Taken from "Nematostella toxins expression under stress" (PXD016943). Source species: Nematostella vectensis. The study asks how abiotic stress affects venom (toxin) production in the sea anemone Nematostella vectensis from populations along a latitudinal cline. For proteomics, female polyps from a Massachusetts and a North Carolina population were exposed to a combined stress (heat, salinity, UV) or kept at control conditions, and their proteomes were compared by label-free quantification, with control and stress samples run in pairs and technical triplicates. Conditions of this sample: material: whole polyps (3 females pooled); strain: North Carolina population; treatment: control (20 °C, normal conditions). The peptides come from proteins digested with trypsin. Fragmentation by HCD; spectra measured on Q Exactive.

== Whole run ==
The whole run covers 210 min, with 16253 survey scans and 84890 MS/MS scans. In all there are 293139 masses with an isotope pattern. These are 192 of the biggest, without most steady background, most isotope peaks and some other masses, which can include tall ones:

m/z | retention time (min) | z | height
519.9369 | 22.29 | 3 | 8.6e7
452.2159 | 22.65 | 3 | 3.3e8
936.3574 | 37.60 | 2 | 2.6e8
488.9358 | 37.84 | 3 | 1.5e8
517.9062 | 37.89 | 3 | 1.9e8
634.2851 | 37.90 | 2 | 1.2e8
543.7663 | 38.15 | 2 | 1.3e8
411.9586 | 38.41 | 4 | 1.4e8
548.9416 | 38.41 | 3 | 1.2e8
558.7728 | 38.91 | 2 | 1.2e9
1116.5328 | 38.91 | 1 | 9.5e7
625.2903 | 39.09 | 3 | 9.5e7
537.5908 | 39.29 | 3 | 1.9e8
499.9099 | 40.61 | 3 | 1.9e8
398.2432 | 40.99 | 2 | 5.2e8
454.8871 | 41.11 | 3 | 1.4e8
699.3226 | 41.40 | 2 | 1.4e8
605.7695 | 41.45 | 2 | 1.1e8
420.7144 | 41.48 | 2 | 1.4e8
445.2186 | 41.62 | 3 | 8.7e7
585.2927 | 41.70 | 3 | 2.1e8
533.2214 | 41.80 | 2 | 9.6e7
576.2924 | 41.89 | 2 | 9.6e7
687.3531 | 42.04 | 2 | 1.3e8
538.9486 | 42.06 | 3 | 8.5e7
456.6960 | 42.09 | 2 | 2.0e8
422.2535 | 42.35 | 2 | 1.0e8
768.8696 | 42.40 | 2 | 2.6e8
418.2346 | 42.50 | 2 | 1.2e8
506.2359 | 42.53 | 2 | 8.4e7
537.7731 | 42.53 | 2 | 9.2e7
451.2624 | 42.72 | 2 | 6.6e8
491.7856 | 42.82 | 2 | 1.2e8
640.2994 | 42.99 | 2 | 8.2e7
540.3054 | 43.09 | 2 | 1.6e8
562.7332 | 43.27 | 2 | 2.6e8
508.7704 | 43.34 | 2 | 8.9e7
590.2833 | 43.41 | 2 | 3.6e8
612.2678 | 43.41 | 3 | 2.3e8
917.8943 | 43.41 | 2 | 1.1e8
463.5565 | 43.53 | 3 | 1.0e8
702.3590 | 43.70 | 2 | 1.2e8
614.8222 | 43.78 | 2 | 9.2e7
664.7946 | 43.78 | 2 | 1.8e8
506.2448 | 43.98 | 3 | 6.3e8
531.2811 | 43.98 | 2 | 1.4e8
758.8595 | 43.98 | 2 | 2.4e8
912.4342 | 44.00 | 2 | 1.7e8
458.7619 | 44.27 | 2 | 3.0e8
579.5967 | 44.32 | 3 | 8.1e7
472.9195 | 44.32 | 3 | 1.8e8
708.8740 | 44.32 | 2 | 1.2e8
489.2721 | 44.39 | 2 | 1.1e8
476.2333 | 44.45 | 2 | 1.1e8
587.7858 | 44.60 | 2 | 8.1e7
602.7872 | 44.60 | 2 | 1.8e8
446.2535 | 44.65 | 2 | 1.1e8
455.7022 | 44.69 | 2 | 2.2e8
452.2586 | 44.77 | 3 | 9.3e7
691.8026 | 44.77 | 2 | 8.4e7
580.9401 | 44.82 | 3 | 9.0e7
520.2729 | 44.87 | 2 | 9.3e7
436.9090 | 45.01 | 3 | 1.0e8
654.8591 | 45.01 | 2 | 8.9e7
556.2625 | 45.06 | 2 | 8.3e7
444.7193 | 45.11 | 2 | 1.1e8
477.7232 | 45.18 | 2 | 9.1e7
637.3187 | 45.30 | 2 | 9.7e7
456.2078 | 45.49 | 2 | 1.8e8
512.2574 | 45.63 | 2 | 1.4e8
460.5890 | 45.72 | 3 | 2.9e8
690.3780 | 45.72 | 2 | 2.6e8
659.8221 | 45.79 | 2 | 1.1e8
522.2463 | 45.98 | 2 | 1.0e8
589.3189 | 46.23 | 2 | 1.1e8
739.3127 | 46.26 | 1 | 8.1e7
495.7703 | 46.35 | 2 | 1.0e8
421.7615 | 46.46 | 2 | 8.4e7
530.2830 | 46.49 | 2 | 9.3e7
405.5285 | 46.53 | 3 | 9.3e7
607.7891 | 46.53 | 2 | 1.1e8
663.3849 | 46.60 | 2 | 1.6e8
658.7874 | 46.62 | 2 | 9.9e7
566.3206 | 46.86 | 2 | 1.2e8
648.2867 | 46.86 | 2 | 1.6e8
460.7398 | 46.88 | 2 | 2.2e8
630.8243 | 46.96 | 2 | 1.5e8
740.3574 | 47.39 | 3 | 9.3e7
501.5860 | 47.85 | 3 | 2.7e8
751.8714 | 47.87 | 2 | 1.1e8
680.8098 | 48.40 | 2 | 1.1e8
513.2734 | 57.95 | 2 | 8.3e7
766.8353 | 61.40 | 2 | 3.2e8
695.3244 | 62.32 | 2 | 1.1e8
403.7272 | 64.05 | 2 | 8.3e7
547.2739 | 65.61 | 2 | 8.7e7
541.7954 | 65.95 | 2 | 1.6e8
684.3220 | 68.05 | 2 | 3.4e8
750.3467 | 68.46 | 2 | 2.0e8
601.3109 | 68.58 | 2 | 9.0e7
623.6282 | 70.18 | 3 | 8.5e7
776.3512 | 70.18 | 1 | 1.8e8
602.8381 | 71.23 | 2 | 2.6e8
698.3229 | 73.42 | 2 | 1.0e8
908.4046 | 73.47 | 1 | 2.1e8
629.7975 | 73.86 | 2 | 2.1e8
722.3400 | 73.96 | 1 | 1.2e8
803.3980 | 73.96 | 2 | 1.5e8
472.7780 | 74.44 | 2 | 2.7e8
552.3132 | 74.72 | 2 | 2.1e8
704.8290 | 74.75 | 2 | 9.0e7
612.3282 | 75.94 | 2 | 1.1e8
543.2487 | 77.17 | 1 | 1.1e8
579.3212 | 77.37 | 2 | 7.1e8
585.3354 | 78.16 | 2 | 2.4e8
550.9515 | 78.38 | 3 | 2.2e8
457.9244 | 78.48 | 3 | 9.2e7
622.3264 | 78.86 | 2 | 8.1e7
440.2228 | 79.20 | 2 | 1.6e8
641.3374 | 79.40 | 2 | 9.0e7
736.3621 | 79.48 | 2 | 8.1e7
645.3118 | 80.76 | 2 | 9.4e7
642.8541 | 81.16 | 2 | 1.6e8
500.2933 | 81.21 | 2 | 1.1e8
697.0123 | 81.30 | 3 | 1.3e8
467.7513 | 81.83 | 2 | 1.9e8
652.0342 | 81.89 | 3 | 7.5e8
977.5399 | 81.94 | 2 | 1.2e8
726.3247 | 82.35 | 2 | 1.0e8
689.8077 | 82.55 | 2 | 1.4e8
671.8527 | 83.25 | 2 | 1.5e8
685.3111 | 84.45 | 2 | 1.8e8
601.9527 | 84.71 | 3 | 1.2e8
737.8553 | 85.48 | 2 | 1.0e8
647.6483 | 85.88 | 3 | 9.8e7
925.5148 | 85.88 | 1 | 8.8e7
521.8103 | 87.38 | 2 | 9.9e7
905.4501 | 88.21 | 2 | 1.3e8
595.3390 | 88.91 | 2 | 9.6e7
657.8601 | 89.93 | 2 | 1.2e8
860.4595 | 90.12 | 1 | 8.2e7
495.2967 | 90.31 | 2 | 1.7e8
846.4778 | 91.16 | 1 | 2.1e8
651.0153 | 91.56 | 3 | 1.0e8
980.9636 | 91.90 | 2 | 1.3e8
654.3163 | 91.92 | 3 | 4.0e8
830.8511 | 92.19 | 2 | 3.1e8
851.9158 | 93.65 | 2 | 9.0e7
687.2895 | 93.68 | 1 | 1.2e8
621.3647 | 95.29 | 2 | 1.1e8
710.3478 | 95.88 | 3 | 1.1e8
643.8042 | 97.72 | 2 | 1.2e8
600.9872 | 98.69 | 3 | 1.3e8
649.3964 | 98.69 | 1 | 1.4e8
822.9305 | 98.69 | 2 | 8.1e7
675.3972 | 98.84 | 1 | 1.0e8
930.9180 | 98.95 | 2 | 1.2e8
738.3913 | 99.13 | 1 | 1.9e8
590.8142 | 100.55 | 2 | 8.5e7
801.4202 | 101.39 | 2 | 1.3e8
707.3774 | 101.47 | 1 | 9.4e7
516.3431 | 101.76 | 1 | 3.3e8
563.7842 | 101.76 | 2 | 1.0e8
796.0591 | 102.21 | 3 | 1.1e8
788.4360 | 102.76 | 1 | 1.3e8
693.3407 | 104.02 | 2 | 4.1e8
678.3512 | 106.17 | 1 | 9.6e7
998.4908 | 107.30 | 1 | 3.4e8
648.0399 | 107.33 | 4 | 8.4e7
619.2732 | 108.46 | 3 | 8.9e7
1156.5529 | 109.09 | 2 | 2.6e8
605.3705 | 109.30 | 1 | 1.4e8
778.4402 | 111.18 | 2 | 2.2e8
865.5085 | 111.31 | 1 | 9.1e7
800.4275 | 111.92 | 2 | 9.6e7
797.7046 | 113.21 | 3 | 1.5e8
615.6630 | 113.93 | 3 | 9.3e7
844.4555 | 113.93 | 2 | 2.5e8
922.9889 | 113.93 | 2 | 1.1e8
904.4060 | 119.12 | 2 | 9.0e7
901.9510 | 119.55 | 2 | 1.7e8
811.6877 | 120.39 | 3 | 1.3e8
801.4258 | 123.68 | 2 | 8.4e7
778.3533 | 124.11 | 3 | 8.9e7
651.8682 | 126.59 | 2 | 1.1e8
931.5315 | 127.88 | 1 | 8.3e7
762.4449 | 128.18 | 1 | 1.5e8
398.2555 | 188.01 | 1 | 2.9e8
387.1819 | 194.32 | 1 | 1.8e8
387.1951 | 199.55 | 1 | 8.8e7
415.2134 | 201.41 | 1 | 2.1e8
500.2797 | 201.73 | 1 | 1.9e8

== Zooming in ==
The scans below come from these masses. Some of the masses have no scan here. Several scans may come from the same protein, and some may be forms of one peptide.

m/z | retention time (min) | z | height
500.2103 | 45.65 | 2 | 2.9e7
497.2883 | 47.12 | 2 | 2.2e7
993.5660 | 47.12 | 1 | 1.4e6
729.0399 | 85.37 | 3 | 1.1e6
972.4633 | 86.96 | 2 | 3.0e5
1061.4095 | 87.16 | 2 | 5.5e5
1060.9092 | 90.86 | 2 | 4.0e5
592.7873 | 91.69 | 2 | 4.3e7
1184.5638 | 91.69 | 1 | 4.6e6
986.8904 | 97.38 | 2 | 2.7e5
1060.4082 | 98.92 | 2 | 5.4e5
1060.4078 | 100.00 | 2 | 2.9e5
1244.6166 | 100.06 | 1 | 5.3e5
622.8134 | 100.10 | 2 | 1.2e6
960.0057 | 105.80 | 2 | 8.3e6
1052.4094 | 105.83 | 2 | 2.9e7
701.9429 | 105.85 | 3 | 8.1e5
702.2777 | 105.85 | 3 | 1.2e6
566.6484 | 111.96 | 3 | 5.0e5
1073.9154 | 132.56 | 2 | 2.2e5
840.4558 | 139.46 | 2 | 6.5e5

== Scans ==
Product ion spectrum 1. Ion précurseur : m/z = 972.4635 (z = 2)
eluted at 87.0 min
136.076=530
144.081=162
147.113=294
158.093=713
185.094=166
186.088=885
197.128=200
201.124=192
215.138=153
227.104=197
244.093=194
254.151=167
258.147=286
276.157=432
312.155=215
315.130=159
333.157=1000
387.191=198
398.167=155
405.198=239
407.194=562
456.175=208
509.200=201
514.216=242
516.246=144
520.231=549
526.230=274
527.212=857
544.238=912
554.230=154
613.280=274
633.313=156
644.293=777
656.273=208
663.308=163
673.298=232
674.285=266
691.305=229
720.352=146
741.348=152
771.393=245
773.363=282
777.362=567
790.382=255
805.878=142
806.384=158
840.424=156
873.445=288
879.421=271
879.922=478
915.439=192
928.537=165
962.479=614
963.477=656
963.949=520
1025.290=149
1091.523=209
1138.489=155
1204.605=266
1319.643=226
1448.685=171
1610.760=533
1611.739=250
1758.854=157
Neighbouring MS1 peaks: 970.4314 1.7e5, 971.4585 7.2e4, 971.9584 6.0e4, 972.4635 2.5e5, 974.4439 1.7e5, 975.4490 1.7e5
Possible identities: {"NAFGSFDLEGKGSIDEEK isolated at M+1": 0.99}
From: EF-hand domain-containing protein (NEMVEDRAFT_v1g184228, A7S0P5)
Assigned peaks:
136.076=530 <unknown>
144.081=162 <unknown>
147.113=294 <y1>
158.093=713 <a2>
185.094=166 <unknown>
186.088=885 <b2>
197.128=200 <unknown>
201.124=192 <unknown>
215.138=153 <unknown>
227.104=197 <unknown>
244.093=194 <unknown>
254.151=167 <unknown>
258.147=286 <y2-H2O>
276.157=432 <y2>
312.155=215 <unknown>
315.130=159 <unknown>
333.157=1000 <b3>
387.191=198 <y3-H2O>
398.167=155 <unknown>
405.198=239 <y3>
407.194=562 <unknown>
456.175=208 <unknown>
509.200=201 <unknown>
514.216=242 <unknown>
516.246=144 <unknown>
520.231=549 <y4>
526.230=274 <unknown>
527.212=857 <unknown>
544.238=912 <unknown>
554.230=154 <unknown>
613.280=274 <unknown>
633.313=156 <y5>
644.293=777 <unknown>
656.273=208 <unknown>
663.308=163 <unknown>
673.298=232 <unknown>
674.285=266 <unknown>
691.305=229 <unknown>
720.352=146 <y6>
741.348=152 <unknown>
771.393=245 <unknown>
773.363=282 <unknown>
777.362=567 <y7>
790.382=255 <unknown>
805.878=142 <y15²⁺>
806.384=158 <y15²⁺ isotope>
840.424=156 <unknown>
873.445=288 <unknown>
879.421=271 <y16²⁺>
879.922=478 <y16²⁺ isotope>
915.439=192 <unknown>
928.537=165 <unknown>
962.479=614 <y9>
963.477=656 <y9 isotope>
963.949=520 <unknown>
1025.290=149 <unknown>
1091.523=209 <y10>
1138.489=155 <unknown>
1204.605=266 <y11>
1319.643=226 <y12>
1448.685=171 <y13-H2O>
1610.760=533 <y15>
1611.739=250 <unknown>
1758.854=157 <unknown>

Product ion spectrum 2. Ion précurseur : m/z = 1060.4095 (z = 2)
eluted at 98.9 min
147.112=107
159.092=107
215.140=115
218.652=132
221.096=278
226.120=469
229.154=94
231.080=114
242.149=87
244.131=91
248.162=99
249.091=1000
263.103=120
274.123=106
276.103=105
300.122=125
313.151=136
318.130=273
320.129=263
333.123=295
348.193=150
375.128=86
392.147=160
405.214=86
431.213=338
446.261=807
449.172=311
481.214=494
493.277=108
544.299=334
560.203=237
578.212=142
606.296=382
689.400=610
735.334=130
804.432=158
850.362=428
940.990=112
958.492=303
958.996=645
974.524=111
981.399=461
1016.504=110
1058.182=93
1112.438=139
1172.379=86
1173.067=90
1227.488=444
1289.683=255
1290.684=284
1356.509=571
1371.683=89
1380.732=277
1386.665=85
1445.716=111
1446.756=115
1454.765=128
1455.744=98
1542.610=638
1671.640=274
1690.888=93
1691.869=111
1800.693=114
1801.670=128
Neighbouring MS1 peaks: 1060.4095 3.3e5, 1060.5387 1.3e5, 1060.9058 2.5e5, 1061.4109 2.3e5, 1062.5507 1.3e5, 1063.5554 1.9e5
Possible identities: {"M(+15.99)TAEEWEDMMDEC(+57.02)PTTK": 0.99}
From: EF-hand domain-containing protein (NEMVEDRAFT_v1g184228, A7S0P5)
Assigned peaks:
147.112=107 <y1>
159.092=107 <immonium W>
215.140=115 <unknown>
218.652=132 <unknown>
221.096=278 <a2>
226.120=469 <unknown>
229.154=94 <unknown>
231.080=114 <b2-H2O>
242.149=87 <unknown>
244.131=91 <unknown>
248.162=99 <y2>
249.091=1000 <b2>
263.103=120 <unknown>
274.123=106 <unknown>
276.103=105 <unknown>
300.122=125 <unknown>
313.151=136 <unknown>
318.130=273 <unknown>
320.129=263 <b3>
333.123=295 <unknown>
348.193=150 <unknown>
375.128=86 <unknown>
392.147=160 <unknown>
405.214=86 <unknown>
431.213=338 <unknown>
446.261=807 <y4>
449.172=311 <b4>
481.214=494 <unknown>
493.277=108 <unknown>
544.299=334 <unknown>
560.203=237 <b5-H2O>
578.212=142 <b5>
606.296=382 <y5>
689.400=610 <unknown>
735.334=130 <y6>
804.432=158 <unknown>
850.362=428 <y7>
940.990=112 <unknown>
958.492=303 <unknown>
958.996=645 <unknown>
974.524=111 <unknown>
981.399=461 <y8>
1016.504=110 <unknown>
1058.182=93 <unknown>
1112.438=139 <y9>
1172.379=86 <unknown>
1173.067=90 <unknown>
1227.488=444 <y10>
1289.683=255 <unknown>
1290.684=284 <unknown>
1356.509=571 <y11>
1371.683=89 <unknown>
1380.732=277 <unknown>
1386.665=85 <unknown>
1445.716=111 <unknown>
1446.756=115 <unknown>
1454.765=128 <unknown>
1455.744=98 <unknown>
1542.610=638 <y12>
1671.640=274 <y13>
1690.888=93 <unknown>
1691.869=111 <unknown>
1800.693=114 <y14>
1801.670=128 <unknown>

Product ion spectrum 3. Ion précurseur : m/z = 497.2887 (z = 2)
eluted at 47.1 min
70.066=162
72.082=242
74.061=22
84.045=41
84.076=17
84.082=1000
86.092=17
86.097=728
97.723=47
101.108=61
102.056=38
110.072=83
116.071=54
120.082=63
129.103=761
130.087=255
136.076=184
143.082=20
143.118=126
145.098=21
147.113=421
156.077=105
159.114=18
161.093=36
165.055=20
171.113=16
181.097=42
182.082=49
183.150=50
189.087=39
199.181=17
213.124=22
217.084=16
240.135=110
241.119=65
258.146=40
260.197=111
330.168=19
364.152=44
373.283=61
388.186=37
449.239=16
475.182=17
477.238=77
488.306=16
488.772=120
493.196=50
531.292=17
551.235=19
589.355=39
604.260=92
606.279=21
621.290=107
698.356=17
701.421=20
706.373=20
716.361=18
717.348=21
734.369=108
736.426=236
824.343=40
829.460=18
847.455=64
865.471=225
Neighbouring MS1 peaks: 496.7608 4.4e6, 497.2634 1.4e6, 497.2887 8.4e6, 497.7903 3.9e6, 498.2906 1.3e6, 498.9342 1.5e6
Possible identities: {"KEFTDIIK": 0.99}
From: EF-hand domain-containing protein (NEMVEDRAFT_v1g184228, A7S0P5)
Assigned peaks:
70.066=162 <unknown>
72.082=242 <unknown>
74.061=22 <immonium T>
84.045=41 <immonium E-H2O>
84.076=17 <unknown>
84.082=1000 <immonium K-NH3>
86.092=17 <unknown>
86.097=728 <immonium L/I>
97.723=47 <unknown>
101.108=61 <a1>
102.056=38 <immonium E>
110.072=83 <unknown>
116.071=54 <unknown>
120.082=63 <immonium F>
129.103=761 <y1-H2O>
130.087=255 <y1-NH3>
136.076=184 <unknown>
143.082=20 <unknown>
143.118=126 <unknown>
145.098=21 <unknown>
147.113=421 <y1>
156.077=105 <unknown>
159.114=18 <unknown>
161.093=36 <unknown>
165.055=20 <unknown>
171.113=16 <unknown>
181.097=42 <unknown>
182.082=49 <unknown>
183.150=50 <unknown>
189.087=39 <int. TD-CO>
199.181=17 <unknown>
213.124=22 <unknown>
217.084=16 <int. TD>
240.135=110 <b2-H2O>
241.119=65 <b2-NH3>
258.146=40 <b2>
260.197=111 <y2>
330.168=19 <int. TDI>
364.152=44 <int. FTD>
373.283=61 <y3>
388.186=37 <b3-NH3>
449.239=16 <unknown>
475.182=17 <unknown>
477.238=77 <int. FTDI>
488.306=16 <y4>
488.772=120 <precursor-NH3²⁺>
493.196=50 <int. EFTD>
531.292=17 <unknown>
551.235=19 <unknown>
589.355=39 <y5>
604.260=92 <b5-NH3>
606.279=21 <unknown>
621.290=107 <b5>
698.356=17 <unknown>
701.421=20 <unknown>
706.373=20 <unknown>
716.361=18 <b6-H2O>
717.348=21 <b6-NH3>
734.369=108 <b6>
736.426=236 <y6>
824.343=40 <unknown>
829.460=18 <unknown>
847.455=64 <b7>
865.471=225 <y7>

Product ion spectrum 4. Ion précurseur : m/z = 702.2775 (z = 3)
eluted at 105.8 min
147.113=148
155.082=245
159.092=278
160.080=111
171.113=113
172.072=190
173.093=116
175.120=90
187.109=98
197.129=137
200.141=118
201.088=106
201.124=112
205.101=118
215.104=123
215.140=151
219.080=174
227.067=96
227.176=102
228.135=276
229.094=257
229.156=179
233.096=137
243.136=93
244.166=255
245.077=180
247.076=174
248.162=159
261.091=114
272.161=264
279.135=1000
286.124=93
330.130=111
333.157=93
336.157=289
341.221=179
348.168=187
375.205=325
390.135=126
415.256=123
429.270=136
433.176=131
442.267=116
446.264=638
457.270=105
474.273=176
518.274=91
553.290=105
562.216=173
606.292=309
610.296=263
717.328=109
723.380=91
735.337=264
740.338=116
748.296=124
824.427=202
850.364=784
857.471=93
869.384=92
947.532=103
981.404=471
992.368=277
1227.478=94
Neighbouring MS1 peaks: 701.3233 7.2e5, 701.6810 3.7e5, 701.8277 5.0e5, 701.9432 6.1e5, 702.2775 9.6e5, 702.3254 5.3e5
Possible identities: {"MTAEEWEDMMDEC(+57.02)PTTK isolated at M+1": 0.99}
From: EF-hand domain-containing protein (NEMVEDRAFT_v1g184228, A7S0P5)
Assigned peaks:
147.113=148 <y1>
155.082=245 <unknown>
159.092=278 <immonium W>
160.080=111 <unknown>
171.113=113 <unknown>
172.072=190 <unknown>
173.093=116 <unknown>
175.120=90 <unknown>
187.109=98 <unknown>
197.129=137 <unknown>
200.141=118 <unknown>
201.088=106 <unknown>
201.124=112 <unknown>
205.101=118 <a2>
215.104=123 <unknown>
215.140=151 <unknown>
219.080=174 <unknown>
227.067=96 <unknown>
227.176=102 <unknown>
228.135=276 <unknown>
229.094=257 <unknown>
229.156=179 <unknown>
233.096=137 <b2>
243.136=93 <unknown>
244.166=255 <unknown>
245.077=180 <unknown>
247.076=174 <unknown>
248.162=159 <y2>
261.091=114 <unknown>
272.161=264 <unknown>
279.135=1000 <unknown>
286.124=93 <b3-H2O>
330.130=111 <int. AEE>
333.157=93 <unknown>
336.157=289 <unknown>
341.221=179 <unknown>
348.168=187 <unknown>
375.205=325 <unknown>
390.135=126 <unknown>
415.256=123 <unknown>
429.270=136 <unknown>
433.176=131 <b4>
442.267=116 <unknown>
446.264=638 <y4>
457.270=105 <unknown>
474.273=176 <unknown>
518.274=91 <unknown>
553.290=105 <unknown>
562.216=173 <b5>
606.292=309 <y5>
610.296=263 <unknown>
717.328=109 <y6-H2O>
723.380=91 <unknown>
735.337=264 <y6>
740.338=116 <unknown>
748.296=124 <b6>
824.427=202 <unknown>
850.364=784 <y7>
857.471=93 <unknown>
869.384=92 <unknown>
947.532=103 <unknown>
981.404=471 <y8>
992.368=277 <b8>
1227.478=94 <y10>

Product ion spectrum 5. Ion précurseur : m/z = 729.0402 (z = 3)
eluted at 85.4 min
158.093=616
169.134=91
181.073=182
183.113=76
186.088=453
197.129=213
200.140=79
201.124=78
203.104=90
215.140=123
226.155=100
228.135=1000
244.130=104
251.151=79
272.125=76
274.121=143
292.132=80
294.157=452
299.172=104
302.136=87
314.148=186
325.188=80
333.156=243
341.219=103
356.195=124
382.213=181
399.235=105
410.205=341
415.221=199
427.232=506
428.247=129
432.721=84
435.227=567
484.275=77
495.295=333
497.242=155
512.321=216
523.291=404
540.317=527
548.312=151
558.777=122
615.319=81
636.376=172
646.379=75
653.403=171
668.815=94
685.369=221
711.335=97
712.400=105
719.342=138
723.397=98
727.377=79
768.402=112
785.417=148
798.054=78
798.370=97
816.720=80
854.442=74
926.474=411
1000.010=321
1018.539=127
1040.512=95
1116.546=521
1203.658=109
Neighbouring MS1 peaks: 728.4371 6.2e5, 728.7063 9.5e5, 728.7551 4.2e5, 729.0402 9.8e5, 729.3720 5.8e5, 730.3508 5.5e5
Possible identities: {"NAFGSFDLEGKGSIDEEKLK isolated at M+1": 0.90}
From: EF-hand domain-containing protein (NEMVEDRAFT_v1g184228, A7S0P5)
Assigned peaks:
158.093=616 <a2>
169.134=91 <unknown>
181.073=182 <unknown>
183.113=76 <unknown>
186.088=453 <b2>
197.129=213 <unknown>
200.140=79 <unknown>
201.124=78 <unknown>
203.104=90 <unknown>
215.140=123 <unknown>
226.155=100 <unknown>
228.135=1000 <unknown>
244.130=104 <unknown>
251.151=79 <unknown>
272.125=76 <unknown>
274.121=143 <int. FGS-H2O>
292.132=80 <int. FGS>
294.157=452 <unknown>
299.172=104 <unknown>
302.136=87 <unknown>
314.148=186 <unknown>
325.188=80 <unknown>
333.156=243 <b3>
341.219=103 <unknown>
356.195=124 <unknown>
382.213=181 <unknown>
399.235=105 <unknown>
410.205=341 <unknown>
415.221=199 <unknown>
427.232=506 <unknown>
428.247=129 <unknown>
432.721=84 <unknown>
435.227=567 <unknown>
484.275=77 <unknown>
495.295=333 <unknown>
497.242=155 <unknown>
512.321=216 <unknown>
523.291=404 <unknown>
540.317=527 <unknown>
548.312=151 <unknown>
558.777=122 <unknown>
615.319=81 <unknown>
636.376=172 <unknown>
646.379=75 <y5>
653.403=171 <unknown>
668.815=94 <unknown>
685.369=221 <unknown>
711.335=97 <unknown>
712.400=105 <unknown>
719.342=138 <unknown>
723.397=98 <y13²⁺>
727.377=79 <unknown>
768.402=112 <unknown>
785.417=148 <unknown>
798.054=78 <unknown>
798.370=97 <unknown>
816.720=80 <unknown>
854.442=74 <y15²⁺>
926.474=411 <y17²⁺>
1000.010=321 <y18²⁺>
1018.539=127 <y9>
1040.512=95 <unknown>
1116.546=521 <unknown>
1203.658=109 <y11>

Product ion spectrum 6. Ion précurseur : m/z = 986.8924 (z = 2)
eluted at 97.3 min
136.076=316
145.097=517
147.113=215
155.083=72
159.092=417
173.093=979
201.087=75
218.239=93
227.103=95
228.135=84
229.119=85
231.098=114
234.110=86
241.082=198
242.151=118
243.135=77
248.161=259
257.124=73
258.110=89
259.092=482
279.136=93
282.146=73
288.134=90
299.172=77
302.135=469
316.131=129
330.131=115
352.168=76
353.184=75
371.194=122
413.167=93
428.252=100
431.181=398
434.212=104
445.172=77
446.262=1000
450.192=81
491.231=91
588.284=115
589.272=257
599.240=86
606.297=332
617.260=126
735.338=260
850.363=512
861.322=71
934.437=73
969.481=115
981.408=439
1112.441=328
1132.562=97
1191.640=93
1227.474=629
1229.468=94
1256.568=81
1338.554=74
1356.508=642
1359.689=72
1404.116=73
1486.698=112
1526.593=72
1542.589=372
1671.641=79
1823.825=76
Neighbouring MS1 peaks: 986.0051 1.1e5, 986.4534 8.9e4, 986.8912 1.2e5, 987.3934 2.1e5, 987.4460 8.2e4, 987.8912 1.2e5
Compared with scan 2, this peptide measures about 147.03 Da lighter. The peaks in common include that scan's y6, y7, y8, y9, y10, y11, y12 and y13. Shifted by that mass: that scan's b3 to 173.093 (b2 here), b4 to 302.135 (b3 here), b5 to 431.181 (b4 here).
Possible identities: {"TAEEWEDMMDEC(+57.02)PTTK": 0.99}
From: EF-hand domain-containing protein (NEMVEDRAFT_v1g184228, A7S0P5)
Assigned peaks:
136.076=316 <unknown>
145.097=517 <a2>
147.113=215 <y1>
155.083=72 <b2-H2O>
159.092=417 <immonium W>
173.093=979 <b2>
201.087=75 <int. AE>
218.239=93 <unknown>
227.103=95 <unknown>
228.135=84 <unknown>
229.119=85 <unknown>
231.098=114 <int. EE-CO>
234.110=86 <unknown>
241.082=198 <int. EE-H2O>
242.151=118 <unknown>
243.135=77 <unknown>
248.161=259 <y2>
257.124=73 <unknown>
258.110=89 <unknown>
259.092=482 <int. EE>
279.136=93 <unknown>
282.146=73 <unknown>
288.134=90 <int. EW-CO>
299.172=77 <unknown>
302.135=469 <b3>
316.131=129 <int. EW>
330.131=115 <int. AEE>
352.168=76 <unknown>
353.184=75 <unknown>
371.194=122 <unknown>
413.167=93 <b4-H2O>
428.252=100 <y4-H2O>
431.181=398 <b4>
434.212=104 <unknown>
445.172=77 <int. EEW>
446.262=1000 <y4>
450.192=81 <unknown>
491.231=91 <unknown>
588.284=115 <y5-H2O>
589.272=257 <y5-NH3>
599.240=86 <b5-H2O>
606.297=332 <y5>
617.260=126 <b5>
735.338=260 <y6>
850.363=512 <y7>
861.322=71 <b7>
934.437=73 <unknown>
969.481=115 <unknown>
981.408=439 <y8>
1112.441=328 <y9>
1132.562=97 <unknown>
1191.640=93 <unknown>
1227.474=629 <y10>
1229.468=94 <unknown>
1256.568=81 <unknown>
1338.554=74 <unknown>
1356.508=642 <y11>
1359.689=72 <unknown>
1404.116=73 <unknown>
1486.698=112 <unknown>
1526.593=72 <unknown>
1542.589=372 <y12>
1671.641=79 <y13>
1823.825=76 <unknown>

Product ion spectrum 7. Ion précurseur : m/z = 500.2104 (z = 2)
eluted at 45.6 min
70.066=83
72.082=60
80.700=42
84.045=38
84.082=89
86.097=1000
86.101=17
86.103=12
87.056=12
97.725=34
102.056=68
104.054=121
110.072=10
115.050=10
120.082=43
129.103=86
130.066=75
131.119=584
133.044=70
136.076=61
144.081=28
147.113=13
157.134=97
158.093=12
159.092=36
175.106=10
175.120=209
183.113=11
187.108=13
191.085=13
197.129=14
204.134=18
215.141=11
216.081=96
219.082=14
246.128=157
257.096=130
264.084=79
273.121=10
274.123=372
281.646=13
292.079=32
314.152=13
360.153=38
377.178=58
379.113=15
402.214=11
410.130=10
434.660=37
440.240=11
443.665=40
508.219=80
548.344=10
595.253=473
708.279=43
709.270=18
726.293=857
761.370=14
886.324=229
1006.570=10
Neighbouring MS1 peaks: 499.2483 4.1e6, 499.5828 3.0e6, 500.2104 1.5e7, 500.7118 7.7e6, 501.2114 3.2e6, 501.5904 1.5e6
Possible identities: {"LC(+57.02)MSMSDR": 0.99}
From: EF-hand domain-containing protein (NEMVEDRAFT_v1g184228, A7S0P5)
Assigned peaks:
70.066=83 <unknown>
72.082=60 <unknown>
80.700=42 <unknown>
84.045=38 <unknown>
84.082=89 <unknown>
86.097=1000 <immonium L/I>
86.101=17 <unknown>
86.103=12 <unknown>
87.056=12 <unknown>
97.725=34 <unknown>
102.056=68 <unknown>
104.054=121 <immonium M>
110.072=10 <unknown>
115.050=10 <unknown>
120.082=43 <unknown>
129.103=86 <unknown>
130.066=75 <unknown>
131.119=584 <unknown>
133.044=70 <immonium C(cam)>
136.076=61 <unknown>
144.081=28 <unknown>
147.113=13 <unknown>
157.134=97 <unknown>
158.093=12 <y1-NH3>
159.092=36 <unknown>
175.106=10 <unknown>
175.120=209 <y1>
183.113=11 <unknown>
187.108=13 <unknown>
191.085=13 <int. MS-CO>
197.129=14 <unknown>
204.134=18 <unknown>
215.141=11 <unknown>
216.081=96 <unknown>
219.082=14 <int. MS>
246.128=157 <a2>
257.096=130 <unknown>
264.084=79 <int. C(+57.02)M-CO>
273.121=10 <y2-NH3>
274.123=372 <b2>
281.646=13 <unknown>
292.079=32 <int. C(+57.02)M>
314.152=13 <unknown>
360.153=38 <y3-NH3>
377.178=58 <y3>
379.113=15 <int. C(+57.02)MS>
402.214=11 <unknown>
410.130=10 <unknown>
434.660=37 <y7-H2O²⁺>
440.240=11 <unknown>
443.665=40 <y7²⁺>
508.219=80 <y4>
548.344=10 <unknown>
595.253=473 <y5>
708.279=43 <y6-H2O>
709.270=18 <y6-NH3>
726.293=857 <y6>
761.370=14 <unknown>
886.324=229 <y7>
1006.570=10 <unknown>

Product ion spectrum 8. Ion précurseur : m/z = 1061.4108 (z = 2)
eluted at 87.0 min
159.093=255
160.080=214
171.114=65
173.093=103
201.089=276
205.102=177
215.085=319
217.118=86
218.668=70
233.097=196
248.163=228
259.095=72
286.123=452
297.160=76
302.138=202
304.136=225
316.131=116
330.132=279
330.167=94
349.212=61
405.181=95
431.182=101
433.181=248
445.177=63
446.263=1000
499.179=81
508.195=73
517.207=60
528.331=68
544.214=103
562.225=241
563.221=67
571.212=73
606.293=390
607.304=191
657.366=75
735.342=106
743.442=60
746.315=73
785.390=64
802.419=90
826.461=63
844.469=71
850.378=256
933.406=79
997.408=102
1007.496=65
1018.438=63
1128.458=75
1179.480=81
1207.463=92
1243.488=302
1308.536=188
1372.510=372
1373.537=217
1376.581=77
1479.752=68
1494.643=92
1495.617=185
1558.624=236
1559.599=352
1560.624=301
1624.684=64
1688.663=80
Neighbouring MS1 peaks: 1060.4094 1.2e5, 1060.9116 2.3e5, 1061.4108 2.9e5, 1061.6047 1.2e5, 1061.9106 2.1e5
Possible identities: {"MTAEEWEDMM(+15.99)DEC(+57.02)PTTK isolated at M+2": 0.95}
From: EF-hand domain-containing protein (NEMVEDRAFT_v1g184228, A7S0P5)
Assigned peaks:
159.093=255 <immonium W>
160.080=214 <unknown>
171.114=65 <unknown>
173.093=103 <int. TA>
201.089=276 <int. AE>
205.102=177 <a2>
215.085=319 <b2-H2O>
217.118=86 <unknown>
218.668=70 <unknown>
233.097=196 <b2>
248.163=228 <y2>
259.095=72 <int. EE>
286.123=452 <b3-H2O>
297.160=76 <unknown>
302.138=202 <int. TAE>
304.136=225 <b3>
316.131=116 <int. EW>
330.132=279 <int. AEE>
330.167=94 <unknown>
349.212=61 <y3>
405.181=95 <a4>
431.182=101 <int. TAEE>
433.181=248 <b4>
445.177=63 <int. EEW>
446.263=1000 <y4>
499.179=81 <unknown>
508.195=73 <unknown>
517.207=60 <unknown>
528.331=68 <unknown>
544.214=103 <b5-H2O>
562.225=241 <b5>
563.221=67 <unknown>
571.212=73 <unknown>
606.293=390 <y5>
607.304=191 <unknown>
657.366=75 <unknown>
735.342=106 <y6>
743.442=60 <unknown>
746.315=73 <unknown>
785.390=64 <unknown>
802.419=90 <unknown>
826.461=63 <unknown>
844.469=71 <unknown>
850.378=256 <y7>
933.406=79 <y8-CH4SO>
997.408=102 <y8>
1007.496=65 <unknown>
1018.438=63 <unknown>
1128.458=75 <y9>
1179.480=81 <y10-CH4SO>
1207.463=92 <unknown>
1243.488=302 <y10>
1308.536=188 <unknown>
1372.510=372 <y11>
1373.537=217 <unknown>
1376.581=77 <unknown>
1479.752=68 <unknown>
1494.643=92 <unknown>
1495.617=185 <unknown>
1558.624=236 <y12>
1559.599=352 <unknown>
1560.624=301 <unknown>
1624.684=64 <unknown>
1688.663=80 <unknown>

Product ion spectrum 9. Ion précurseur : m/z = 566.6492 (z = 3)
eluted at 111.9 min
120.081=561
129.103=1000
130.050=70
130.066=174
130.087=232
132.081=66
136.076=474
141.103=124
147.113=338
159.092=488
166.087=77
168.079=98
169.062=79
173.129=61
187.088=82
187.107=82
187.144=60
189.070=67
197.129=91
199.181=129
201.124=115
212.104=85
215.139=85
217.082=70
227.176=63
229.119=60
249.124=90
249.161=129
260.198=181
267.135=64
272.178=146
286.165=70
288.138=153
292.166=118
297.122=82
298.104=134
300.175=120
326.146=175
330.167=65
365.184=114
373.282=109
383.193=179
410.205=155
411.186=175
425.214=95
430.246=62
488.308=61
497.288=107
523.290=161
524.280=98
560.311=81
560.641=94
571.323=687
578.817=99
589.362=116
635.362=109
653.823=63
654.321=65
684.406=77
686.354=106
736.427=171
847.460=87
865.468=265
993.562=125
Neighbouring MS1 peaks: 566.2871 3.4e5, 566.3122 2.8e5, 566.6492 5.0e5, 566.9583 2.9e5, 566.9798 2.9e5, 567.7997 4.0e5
Possible identities: {"QGEILYKEFTDIIK isolated at M+1": 0.99}
From: EF-hand domain-containing protein (NEMVEDRAFT_v1g184228, A7S0P5)
Assigned peaks:
120.081=561 <immonium F>
129.103=1000 <y1-H2O>
130.050=70 <unknown>
130.066=174 <unknown>
130.087=232 <y1-NH3>
132.081=66 <unknown>
136.076=474 <immonium Y>
141.103=124 <unknown>
147.113=338 <y1>
159.092=488 <unknown>
166.087=77 <unknown>
168.079=98 <b2-H2O>
169.062=79 <b2-NH3>
173.129=61 <unknown>
187.088=82 <unknown>
187.107=82 <unknown>
187.144=60 <y3²⁺>
189.070=67 <unknown>
197.129=91 <unknown>
199.181=129 <int. IL-CO>
201.124=115 <int. DI-CO>
212.104=85 <unknown>
215.139=85 <unknown>
217.082=70 <int. TD>
227.176=63 <int. IL>
229.119=60 <int. DI>
249.124=90 <int. FT>
249.161=129 <unknown>
260.198=181 <y2>
267.135=64 <unknown>
272.178=146 <unknown>
286.165=70 <unknown>
288.138=153 <unknown>
292.166=118 <int. YK>
297.122=82 <b3-H2O>
298.104=134 <b3-NH3>
300.175=120 <unknown>
326.146=175 <unknown>
330.167=65 <int. TDI>
365.184=114 <unknown>
373.282=109 <y3>
383.193=179 <unknown>
410.205=155 <b4-H2O>
411.186=175 <b4-NH3>
425.214=95 <unknown>
430.246=62 <unknown>
488.308=61 <y4>
497.288=107 <y8²⁺>
523.290=161 <b5-H2O>
524.280=98 <unknown>
560.311=81 <precursor-H2O³⁺>
560.641=94 <precursor-NH3³⁺>
571.323=687 <unknown>
578.817=99 <y9²⁺>
589.362=116 <y5>
635.362=109 <y10²⁺>
653.823=63 <b11-H2O²⁺>
654.321=65 <b11-H2O²⁺ isotope>
684.406=77 <unknown>
686.354=106 <b6-H2O>
736.427=171 <y6>
847.460=87 <y7-H2O>
865.468=265 <y7>
993.562=125 <y8>

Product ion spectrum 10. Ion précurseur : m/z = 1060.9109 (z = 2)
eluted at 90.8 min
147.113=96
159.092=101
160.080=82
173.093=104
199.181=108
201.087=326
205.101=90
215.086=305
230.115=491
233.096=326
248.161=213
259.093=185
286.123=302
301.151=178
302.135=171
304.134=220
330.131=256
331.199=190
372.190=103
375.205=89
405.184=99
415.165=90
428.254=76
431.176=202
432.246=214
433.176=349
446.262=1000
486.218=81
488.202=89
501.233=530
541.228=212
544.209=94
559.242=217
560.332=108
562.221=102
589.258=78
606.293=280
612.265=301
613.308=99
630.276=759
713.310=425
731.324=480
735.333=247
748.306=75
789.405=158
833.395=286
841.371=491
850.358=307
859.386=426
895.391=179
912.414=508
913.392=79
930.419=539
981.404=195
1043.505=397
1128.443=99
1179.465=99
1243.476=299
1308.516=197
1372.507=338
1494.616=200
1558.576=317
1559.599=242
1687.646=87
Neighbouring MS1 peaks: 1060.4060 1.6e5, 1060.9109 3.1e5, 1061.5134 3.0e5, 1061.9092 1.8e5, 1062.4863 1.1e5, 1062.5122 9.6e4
Possible identities: {"MTAEEWEDM(+15.99)MDEC(+57.02)PTTK isolated at M+1": 0.95}
From: EF-hand domain-containing protein (NEMVEDRAFT_v1g184228, A7S0P5)
Assigned peaks:
147.113=96 <y1>
159.092=101 <immonium W>
160.080=82 <unknown>
173.093=104 <unknown>
199.181=108 <unknown>
201.087=326 <unknown>
205.101=90 <a2>
215.086=305 <b2-H2O>
230.115=491 <unknown>
233.096=326 <b2>
248.161=213 <y2>
259.093=185 <unknown>
286.123=302 <b3-H2O>
301.151=178 <unknown>
302.135=171 <int. TAE>
304.134=220 <b3>
330.131=256 <int. AEE>
331.199=190 <y3-H2O>
372.190=103 <unknown>
375.205=89 <unknown>
405.184=99 <a4>
415.165=90 <b4-H2O>
428.254=76 <y4-H2O>
431.176=202 <int. TAEE>
432.246=214 <unknown>
433.176=349 <b4>
446.262=1000 <y4>
486.218=81 <unknown>
488.202=89 <unknown>
501.233=530 <unknown>
541.228=212 <unknown>
544.209=94 <b5-H2O>
559.242=217 <unknown>
560.332=108 <unknown>
562.221=102 <b5>
589.258=78 <y5-NH3>
606.293=280 <y5>
612.265=301 <unknown>
613.308=99 <unknown>
630.276=759 <unknown>
713.310=425 <unknown>
731.324=480 <unknown>
735.333=247 <y6>
748.306=75 <b6>
789.405=158 <unknown>
833.395=286 <unknown>
841.371=491 <unknown>
850.358=307 <y7>
859.386=426 <unknown>
895.391=179 <unknown>
912.414=508 <unknown>
913.392=79 <unknown>
930.419=539 <unknown>
981.404=195 <y8>
1043.505=397 <unknown>
1128.443=99 <y9>
1179.465=99 <y10-CH4SO>
1243.476=299 <y10>
1308.516=197 <y11-CH4SO>
1372.507=338 <y11>
1494.616=200 <unknown>
1558.576=317 <y12>
1559.599=242 <unknown>
1687.646=87 <y13>

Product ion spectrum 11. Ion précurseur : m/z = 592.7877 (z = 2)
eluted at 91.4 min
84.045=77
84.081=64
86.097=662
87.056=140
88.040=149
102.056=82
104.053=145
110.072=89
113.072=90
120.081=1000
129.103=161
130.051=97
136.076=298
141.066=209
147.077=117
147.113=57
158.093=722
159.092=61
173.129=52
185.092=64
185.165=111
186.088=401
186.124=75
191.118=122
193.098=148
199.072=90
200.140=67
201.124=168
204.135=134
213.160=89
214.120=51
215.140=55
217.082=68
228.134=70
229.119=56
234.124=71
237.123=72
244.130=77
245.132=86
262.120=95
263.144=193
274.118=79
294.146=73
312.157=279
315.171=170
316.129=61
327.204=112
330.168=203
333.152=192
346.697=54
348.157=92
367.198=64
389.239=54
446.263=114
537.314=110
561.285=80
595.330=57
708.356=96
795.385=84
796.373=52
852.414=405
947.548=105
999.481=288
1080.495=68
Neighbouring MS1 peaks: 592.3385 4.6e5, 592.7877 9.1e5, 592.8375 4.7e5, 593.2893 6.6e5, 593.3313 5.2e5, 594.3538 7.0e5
Possible identities: {"NAFGSFDLEGK": 0.99}
From: EF-hand domain-containing protein (NEMVEDRAFT_v1g184228, A7S0P5)
Assigned peaks:
84.045=77 <immonium E-H2O>
84.081=64 <immonium K-NH3>
86.097=662 <immonium L/I>
87.056=140 <a1>
88.040=149 <immonium D>
102.056=82 <immonium E>
104.053=145 <unknown>
110.072=89 <unknown>
113.072=90 <unknown>
120.081=1000 <immonium F>
129.103=161 <y1-H2O>
130.051=97 <unknown>
136.076=298 <unknown>
141.066=209 <unknown>
147.077=117 <unknown>
147.113=57 <y1>
158.093=722 <a2>
159.092=61 <unknown>
173.129=52 <unknown>
185.092=64 <unknown>
185.165=111 <unknown>
186.088=401 <b2>
186.124=75 <y2-H2O>
191.118=122 <unknown>
193.098=148 <unknown>
199.072=90 <unknown>
200.140=67 <unknown>
201.124=168 <int. DL-CO>
204.135=134 <y2>
213.160=89 <unknown>
214.120=51 <unknown>
215.140=55 <unknown>
217.082=68 <unknown>
228.134=70 <unknown>
229.119=56 <int. DL>
234.124=71 <unknown>
237.123=72 <unknown>
244.130=77 <unknown>
245.132=86 <unknown>
262.120=95 <unknown>
263.144=193 <unknown>
274.118=79 <unknown>
294.146=73 <unknown>
312.157=279 <unknown>
315.171=170 <y3-H2O>
316.129=61 <b3-NH3>
327.204=112 <unknown>
330.168=203 <unknown>
333.152=192 <b3>
346.697=54 <unknown>
348.157=92 <unknown>
367.198=64 <unknown>
389.239=54 <unknown>
446.263=114 <y4>
537.314=110 <unknown>
561.285=80 <y5>
595.330=57 <unknown>
708.356=96 <y6>
795.385=84 <y7>
796.373=52 <unknown>
852.414=405 <y8>
947.548=105 <unknown>
999.481=288 <y9>
1080.495=68 <unknown>

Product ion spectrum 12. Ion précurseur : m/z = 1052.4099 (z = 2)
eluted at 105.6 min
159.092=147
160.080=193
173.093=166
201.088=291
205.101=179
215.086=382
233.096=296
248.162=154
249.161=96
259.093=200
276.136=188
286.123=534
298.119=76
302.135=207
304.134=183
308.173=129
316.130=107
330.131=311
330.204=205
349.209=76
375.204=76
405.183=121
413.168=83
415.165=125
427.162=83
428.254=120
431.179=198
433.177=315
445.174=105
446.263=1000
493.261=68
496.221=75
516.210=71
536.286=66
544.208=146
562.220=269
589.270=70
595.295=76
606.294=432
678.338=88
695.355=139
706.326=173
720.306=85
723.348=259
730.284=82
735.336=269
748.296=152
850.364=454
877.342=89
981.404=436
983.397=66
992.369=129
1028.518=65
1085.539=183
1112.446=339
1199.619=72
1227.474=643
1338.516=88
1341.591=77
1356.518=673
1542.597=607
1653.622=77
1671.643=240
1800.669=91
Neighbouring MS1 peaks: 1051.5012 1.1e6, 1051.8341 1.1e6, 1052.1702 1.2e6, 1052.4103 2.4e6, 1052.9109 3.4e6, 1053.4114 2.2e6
Compared with scan 2, the neutral mass is about 16.00 Da lighter. The peaks in common include scan 2's y7, y8, y9, y10, y11, y12, y13 and y14. Shifted by that mass: that scan's b2 to 233.096, b3 to 304.134, b4 to 433.177, b5 to 562.220.
Possible identities: {"MTAEEWEDMMDEC(+57.02)PTTK": 0.99}
From: EF-hand domain-containing protein (NEMVEDRAFT_v1g184228, A7S0P5)
Assigned peaks:
159.092=147 <immonium W>
160.080=193 <unknown>
173.093=166 <int. TA>
201.088=291 <int. AE>
205.101=179 <a2>
215.086=382 <b2-H2O>
233.096=296 <b2>
248.162=154 <y2>
249.161=96 <unknown>
259.093=200 <int. EE>
276.136=188 <a3>
286.123=534 <b3-H2O>
298.119=76 <int. EW-H2O>
302.135=207 <int. TAE>
304.134=183 <b3>
308.173=129 <unknown>
316.130=107 <int. EW>
330.131=311 <int. AEE>
330.204=205 <unknown>
349.209=76 <y3>
375.204=76 <unknown>
405.183=121 <a4>
413.168=83 <unknown>
415.165=125 <b4-H2O>
427.162=83 <int. EEW-H2O>
428.254=120 <y4-H2O>
431.179=198 <int. TAEE>
433.177=315 <b4>
445.174=105 <int. EEW>
446.263=1000 <y4>
493.261=68 <unknown>
496.221=75 <unknown>
516.210=71 <int. AEEW>
536.286=66 <unknown>
544.208=146 <b5-H2O>
562.220=269 <b5>
589.270=70 <y5-NH3>
595.295=76 <unknown>
606.294=432 <y5>
678.338=88 <unknown>
695.355=139 <unknown>
706.326=173 <unknown>
720.306=85 <a6>
723.348=259 <unknown>
730.284=82 <b6-H2O>
735.336=269 <y6>
748.296=152 <b6>
850.364=454 <y7>
877.342=89 <b7>
981.404=436 <y8>
983.397=66 <unknown>
992.369=129 <b8>
1028.518=65 <unknown>
1085.539=183 <unknown>
1112.446=339 <y9>
1199.619=72 <unknown>
1227.474=643 <y10>
1338.516=88 <y11-H2O>
1341.591=77 <unknown>
1356.518=673 <y11>
1542.597=607 <y12>
1653.622=77 <y13-H2O>
1671.643=240 <y13>
1800.669=91 <y14>

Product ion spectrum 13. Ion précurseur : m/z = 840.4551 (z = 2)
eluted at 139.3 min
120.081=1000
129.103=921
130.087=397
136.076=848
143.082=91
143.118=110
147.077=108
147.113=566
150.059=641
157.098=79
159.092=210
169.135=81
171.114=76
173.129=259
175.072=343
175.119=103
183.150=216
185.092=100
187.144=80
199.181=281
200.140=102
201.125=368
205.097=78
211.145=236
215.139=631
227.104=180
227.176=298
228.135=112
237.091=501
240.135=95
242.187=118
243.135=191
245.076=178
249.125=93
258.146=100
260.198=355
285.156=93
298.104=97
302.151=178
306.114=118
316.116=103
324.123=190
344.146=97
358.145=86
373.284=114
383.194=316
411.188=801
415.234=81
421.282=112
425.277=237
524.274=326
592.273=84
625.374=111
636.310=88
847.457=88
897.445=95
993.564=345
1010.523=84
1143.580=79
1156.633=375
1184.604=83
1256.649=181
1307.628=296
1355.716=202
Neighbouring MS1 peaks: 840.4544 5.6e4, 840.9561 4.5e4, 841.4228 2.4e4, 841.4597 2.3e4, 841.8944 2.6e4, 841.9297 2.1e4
Against scan 3, this peptide measures about 686.33 Da heavier. Shared peaks include scan 3's y1, y2 and y3. Shifted by that mass: that scan's b5 to 1307.628 (b11 here).
Possible identities: {"(-17.03)-QGEILYKEFTDIIK": 0.99}
From: EF-hand domain-containing protein (NEMVEDRAFT_v1g184228, A7S0P5)
Assigned peaks:
120.081=1000 <immonium F>
129.103=921 <y1-H2O>
130.087=397 <y1-NH3>
136.076=848 <immonium Y>
143.082=91 <unknown>
143.118=110 <unknown>
147.077=108 <unknown>
147.113=566 <y1>
150.059=641 <unknown>
157.098=79 <unknown>
159.092=210 <unknown>
169.135=81 <unknown>
171.114=76 <unknown>
173.129=259 <unknown>
175.072=343 <unknown>
175.119=103 <unknown>
183.150=216 <unknown>
185.092=100 <unknown>
187.144=80 <unknown>
199.181=281 <unknown>
200.140=102 <unknown>
201.125=368 <unknown>
205.097=78 <unknown>
211.145=236 <unknown>
215.139=631 <unknown>
227.104=180 <unknown>
227.176=298 <unknown>
228.135=112 <unknown>
237.091=501 <unknown>
240.135=95 <unknown>
242.187=118 <y2-H2O>
243.135=191 <unknown>
245.076=178 <unknown>
249.125=93 <unknown>
258.146=100 <unknown>
260.198=355 <y2>
285.156=93 <unknown>
298.104=97 <b3>
302.151=178 <unknown>
306.114=118 <unknown>
316.116=103 <unknown>
324.123=190 <unknown>
344.146=97 <unknown>
358.145=86 <unknown>
373.284=114 <y3>
383.194=316 <a4>
411.188=801 <b4>
415.234=81 <unknown>
421.282=112 <unknown>
425.277=237 <unknown>
524.274=326 <b5>
592.273=84 <unknown>
625.374=111 <unknown>
636.310=88 <unknown>
847.457=88 <y7-H2O>
897.445=95 <unknown>
993.564=345 <y8>
1010.523=84 <unknown>
1143.580=79 <unknown>
1156.633=375 <y9>
1184.604=83 <unknown>
1256.649=181 <unknown>
1307.628=296 <b11>
1355.716=202 <unknown>

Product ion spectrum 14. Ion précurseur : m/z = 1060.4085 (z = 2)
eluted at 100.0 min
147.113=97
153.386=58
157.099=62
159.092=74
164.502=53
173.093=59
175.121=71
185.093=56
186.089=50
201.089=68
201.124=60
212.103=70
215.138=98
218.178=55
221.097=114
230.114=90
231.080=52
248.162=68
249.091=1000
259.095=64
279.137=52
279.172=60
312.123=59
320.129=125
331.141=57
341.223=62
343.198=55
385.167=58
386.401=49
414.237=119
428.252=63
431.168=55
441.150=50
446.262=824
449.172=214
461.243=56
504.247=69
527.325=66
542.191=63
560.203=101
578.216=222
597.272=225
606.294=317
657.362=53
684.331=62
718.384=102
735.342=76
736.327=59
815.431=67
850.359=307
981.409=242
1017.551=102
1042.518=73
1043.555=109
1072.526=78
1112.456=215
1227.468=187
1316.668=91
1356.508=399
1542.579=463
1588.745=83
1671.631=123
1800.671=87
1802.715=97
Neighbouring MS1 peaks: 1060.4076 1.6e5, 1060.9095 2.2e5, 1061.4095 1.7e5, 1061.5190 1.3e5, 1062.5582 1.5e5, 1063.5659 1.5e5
The same precursor as scan 2. The peaks in common include that scan's y7, y8, y9, y10, y11, y12, y13 and y14.
Possible identities: {"M(+15.99)TAEEWEDMMDEC(+57.02)PTTK": 0.99}
From: EF-hand domain-containing protein (NEMVEDRAFT_v1g184228, A7S0P5)
Assigned peaks:
147.113=97 <y1>
153.386=58 <unknown>
157.099=62 <unknown>
159.092=74 <immonium W>
164.502=53 <unknown>
173.093=59 <int. TA>
175.121=71 <unknown>
185.093=56 <b2-CH4SO>
186.089=50 <unknown>
201.089=68 <int. AE>
201.124=60 <unknown>
212.103=70 <unknown>
215.138=98 <unknown>
218.178=55 <unknown>
221.097=114 <a2>
230.114=90 <unknown>
231.080=52 <b2-H2O>
248.162=68 <y2>
249.091=1000 <b2>
259.095=64 <int. EE>
279.137=52 <unknown>
279.172=60 <unknown>
312.123=59 <unknown>
320.129=125 <b3>
331.141=57 <unknown>
341.223=62 <unknown>
343.198=55 <unknown>
385.167=58 <unknown>
386.401=49 <unknown>
414.237=119 <unknown>
428.252=63 <y4-H2O>
431.168=55 <b4-H2O>
441.150=50 <unknown>
446.262=824 <y4>
449.172=214 <b4>
461.243=56 <unknown>
504.247=69 <unknown>
527.325=66 <unknown>
542.191=63 <unknown>
560.203=101 <b5-H2O>
578.216=222 <b5>
597.272=225 <unknown>
606.294=317 <y5>
657.362=53 <unknown>
684.331=62 <unknown>
718.384=102 <unknown>
735.342=76 <y6>
736.327=59 <unknown>
815.431=67 <unknown>
850.359=307 <y7>
981.409=242 <y8>
1017.551=102 <unknown>
1042.518=73 <unknown>
1043.555=109 <unknown>
1072.526=78 <unknown>
1112.456=215 <y9>
1227.468=187 <y10>
1316.668=91 <unknown>
1356.508=399 <y11>
1542.579=463 <y12>
1588.745=83 <unknown>
1671.631=123 <y13>
1800.671=87 <y14>
1802.715=97 <unknown>

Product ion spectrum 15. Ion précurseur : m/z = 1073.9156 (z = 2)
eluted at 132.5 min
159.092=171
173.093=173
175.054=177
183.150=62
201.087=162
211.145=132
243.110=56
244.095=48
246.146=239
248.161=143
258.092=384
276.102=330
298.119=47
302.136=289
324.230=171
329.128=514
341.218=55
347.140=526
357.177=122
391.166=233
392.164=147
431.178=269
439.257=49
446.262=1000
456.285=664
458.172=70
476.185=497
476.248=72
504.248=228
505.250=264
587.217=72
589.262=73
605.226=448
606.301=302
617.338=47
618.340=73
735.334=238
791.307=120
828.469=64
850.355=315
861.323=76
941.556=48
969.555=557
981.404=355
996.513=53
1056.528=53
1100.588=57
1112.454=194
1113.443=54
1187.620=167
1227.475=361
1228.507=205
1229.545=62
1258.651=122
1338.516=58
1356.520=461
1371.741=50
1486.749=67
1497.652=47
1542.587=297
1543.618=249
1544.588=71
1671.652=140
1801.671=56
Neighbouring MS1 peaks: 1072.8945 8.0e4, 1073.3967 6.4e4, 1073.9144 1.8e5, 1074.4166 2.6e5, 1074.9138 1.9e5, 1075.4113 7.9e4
Relative to scan 12, this peptide measures about 43.01 Da heavier. The peaks in common include that scan's y6, y7, y8, y9, y10, y11, y12 and y13. Shifted by that mass: that scan's b2 to 276.102, b3 to 347.140, b4 to 476.185, b5 to 605.226, b6 to 791.307.
Possible identities: {"(+43.01)-MTAEEWEDMMDEC(+57.02)PTTK": 0.90}
From: EF-hand domain-containing protein (NEMVEDRAFT_v1g184228, A7S0P5)
Assigned peaks:
159.092=171 <immonium W>
173.093=173 <int. TA>
175.054=177 <b1>
183.150=62 <unknown>
201.087=162 <int. AE>
211.145=132 <unknown>
243.110=56 <unknown>
244.095=48 <unknown>
246.146=239 <unknown>
248.161=143 <y2>
258.092=384 <b2-H2O>
276.102=330 <b2>
298.119=47 <unknown>
302.136=289 <int. TAE>
324.230=171 <unknown>
329.128=514 <b3-H2O>
341.218=55 <unknown>
347.140=526 <b3>
357.177=122 <unknown>
391.166=233 <unknown>
392.164=147 <unknown>
431.178=269 <int. TAEE>
439.257=49 <unknown>
446.262=1000 <y4>
456.285=664 <unknown>
458.172=70 <b4-H2O>
476.185=497 <b4>
476.248=72 <unknown>
504.248=228 <unknown>
505.250=264 <unknown>
587.217=72 <b5-H2O>
589.262=73 <y5-NH3>
605.226=448 <b5>
606.301=302 <y5>
617.338=47 <unknown>
618.340=73 <unknown>
735.334=238 <y6>
791.307=120 <b6>
828.469=64 <unknown>
850.355=315 <y7>
861.323=76 <unknown>
941.556=48 <unknown>
969.555=557 <unknown>
981.404=355 <y8>
996.513=53 <unknown>
1056.528=53 <unknown>
1100.588=57 <unknown>
1112.454=194 <y9>
1113.443=54 <unknown>
1187.620=167 <unknown>
1227.475=361 <y10>
1228.507=205 <unknown>
1229.545=62 <unknown>
1258.651=122 <unknown>
1338.516=58 <y11-H2O>
1356.520=461 <y11>
1371.741=50 <unknown>
1486.749=67 <unknown>
1497.652=47 <unknown>
1542.587=297 <y12>
1543.618=249 <unknown>
1544.588=71 <unknown>
1671.652=140 <y13>
1801.671=56 <unknown>

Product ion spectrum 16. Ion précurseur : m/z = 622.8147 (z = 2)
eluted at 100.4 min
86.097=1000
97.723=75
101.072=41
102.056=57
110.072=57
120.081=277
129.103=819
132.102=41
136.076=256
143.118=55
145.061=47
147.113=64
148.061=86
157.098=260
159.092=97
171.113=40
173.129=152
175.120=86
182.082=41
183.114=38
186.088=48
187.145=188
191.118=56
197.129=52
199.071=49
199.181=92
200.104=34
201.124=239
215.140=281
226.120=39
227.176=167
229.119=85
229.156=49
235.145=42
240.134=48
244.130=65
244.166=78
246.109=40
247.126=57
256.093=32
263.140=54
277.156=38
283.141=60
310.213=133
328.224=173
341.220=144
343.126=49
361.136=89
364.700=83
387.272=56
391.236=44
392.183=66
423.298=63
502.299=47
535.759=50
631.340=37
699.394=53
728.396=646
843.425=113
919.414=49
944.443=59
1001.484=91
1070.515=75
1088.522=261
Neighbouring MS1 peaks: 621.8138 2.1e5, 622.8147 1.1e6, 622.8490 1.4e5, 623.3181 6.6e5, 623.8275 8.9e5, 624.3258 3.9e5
Possible identities: {"(+43.01)-ISGTDPEDVIR": 0.85}
From: EF-hand domain-containing protein (NEMVEDRAFT_v1g184228, A7S0P5)
Assigned peaks:
86.097=1000 <immonium L/I>
97.723=75 <unknown>
101.072=41 <unknown>
102.056=57 <immonium E>
110.072=57 <unknown>
120.081=277 <unknown>
129.103=819 <a1>
132.102=41 <unknown>
136.076=256 <unknown>
143.118=55 <unknown>
145.061=47 <int. SG>
147.113=64 <unknown>
148.061=86 <unknown>
157.098=260 <b1>
159.092=97 <unknown>
171.113=40 <unknown>
173.129=152 <unknown>
175.120=86 <y1>
182.082=41 <unknown>
183.114=38 <unknown>
186.088=48 <unknown>
187.145=188 <unknown>
191.118=56 <unknown>
197.129=52 <unknown>
199.071=49 <unknown>
199.181=92 <unknown>
200.104=34 <unknown>
201.124=239 <unknown>
215.140=281 <unknown>
226.120=39 <b2-H2O>
227.176=167 <unknown>
229.119=85 <unknown>
229.156=49 <unknown>
235.145=42 <unknown>
240.134=48 <unknown>
244.130=65 <b2>
244.166=78 <unknown>
246.109=40 <int. SGT>
247.126=57 <unknown>
256.093=32 <unknown>
263.140=54 <unknown>
277.156=38 <unknown>
283.141=60 <b3-H2O>
310.213=133 <unknown>
328.224=173 <unknown>
341.220=144 <unknown>
343.126=49 <unknown>
361.136=89 <int. SGTD>
364.700=83 <y6²⁺>
387.272=56 <y3>
391.236=44 <unknown>
392.183=66 <unknown>
423.298=63 <unknown>
502.299=47 <y4>
535.759=50 <y10-H2O²⁺>
631.340=37 <y5>
699.394=53 <unknown>
728.396=646 <y6>
843.425=113 <y7>
919.414=49 <unknown>
944.443=59 <unknown>
1001.484=91 <y9>
1070.515=75 <b10>
1088.522=261 <y10>

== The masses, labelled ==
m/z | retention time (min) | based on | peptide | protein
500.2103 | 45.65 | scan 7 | LC(+57.02)MSMSDR | EF-hand domain-containing protein (A7S0P5)
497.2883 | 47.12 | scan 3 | KEFTDIIK | EF-hand domain-containing protein (A7S0P5)
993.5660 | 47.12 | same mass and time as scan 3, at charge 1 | KEFTDIIK | EF-hand domain-containing protein (A7S0P5)
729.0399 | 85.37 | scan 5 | NAFGSFDLEGKGSIDEEKLK isolated at M+1 | EF-hand domain-containing protein (A7S0P5)
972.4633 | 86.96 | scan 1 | NAFGSFDLEGKGSIDEEK isolated at M+1 | EF-hand domain-containing protein (A7S0P5)
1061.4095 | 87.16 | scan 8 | MTAEEWEDMM(+15.99)DEC(+57.02)PTTK isolated at M+2 | EF-hand domain-containing protein (A7S0P5)
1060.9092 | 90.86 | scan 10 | MTAEEWEDM(+15.99)MDEC(+57.02)PTTK isolated at M+1 | EF-hand domain-containing protein (A7S0P5)
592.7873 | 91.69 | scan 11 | NAFGSFDLEGK | EF-hand domain-containing protein (A7S0P5)
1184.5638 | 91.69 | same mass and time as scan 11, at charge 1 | NAFGSFDLEGK | EF-hand domain-containing protein (A7S0P5)
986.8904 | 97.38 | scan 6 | TAEEWEDMMDEC(+57.02)PTTK | EF-hand domain-containing protein (A7S0P5)
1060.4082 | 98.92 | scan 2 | M(+15.99)TAEEWEDMMDEC(+57.02)PTTK | EF-hand domain-containing protein (A7S0P5)
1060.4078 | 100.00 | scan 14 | M(+15.99)TAEEWEDMMDEC(+57.02)PTTK | EF-hand domain-containing protein (A7S0P5)
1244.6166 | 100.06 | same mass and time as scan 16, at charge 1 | (+43.01)-ISGTDPEDVIR | EF-hand domain-containing protein (A7S0P5)
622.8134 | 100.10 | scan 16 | (+43.01)-ISGTDPEDVIR | EF-hand domain-containing protein (A7S0P5)
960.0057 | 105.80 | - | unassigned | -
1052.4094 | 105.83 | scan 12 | MTAEEWEDMMDEC(+57.02)PTTK | EF-hand domain-containing protein (A7S0P5)
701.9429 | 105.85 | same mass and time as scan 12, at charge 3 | MTAEEWEDMMDEC(+57.02)PTTK | EF-hand domain-containing protein (A7S0P5)
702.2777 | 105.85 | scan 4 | MTAEEWEDMMDEC(+57.02)PTTK isolated at M+1 | EF-hand domain-containing protein (A7S0P5)
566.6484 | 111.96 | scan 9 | QGEILYKEFTDIIK isolated at M+1 | EF-hand domain-containing protein (A7S0P5)
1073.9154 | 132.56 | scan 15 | (+43.01)-MTAEEWEDMMDEC(+57.02)PTTK | EF-hand domain-containing protein (A7S0P5)
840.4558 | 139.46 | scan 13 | (-17.03)-QGEILYKEFTDIIK | EF-hand domain-containing protein (A7S0P5)

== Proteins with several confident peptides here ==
- Scans 1, 2, 3, 4, 5, 6, 7, 8, 9, 10, 11, 12, 13, 14, 15 and 16: 9 peptides of EF-hand domain-containing protein (NEMVEDRAFT_v1g184228, A7S0P5). These scans cover residues 70-100 and 102-140 of its 146 residues.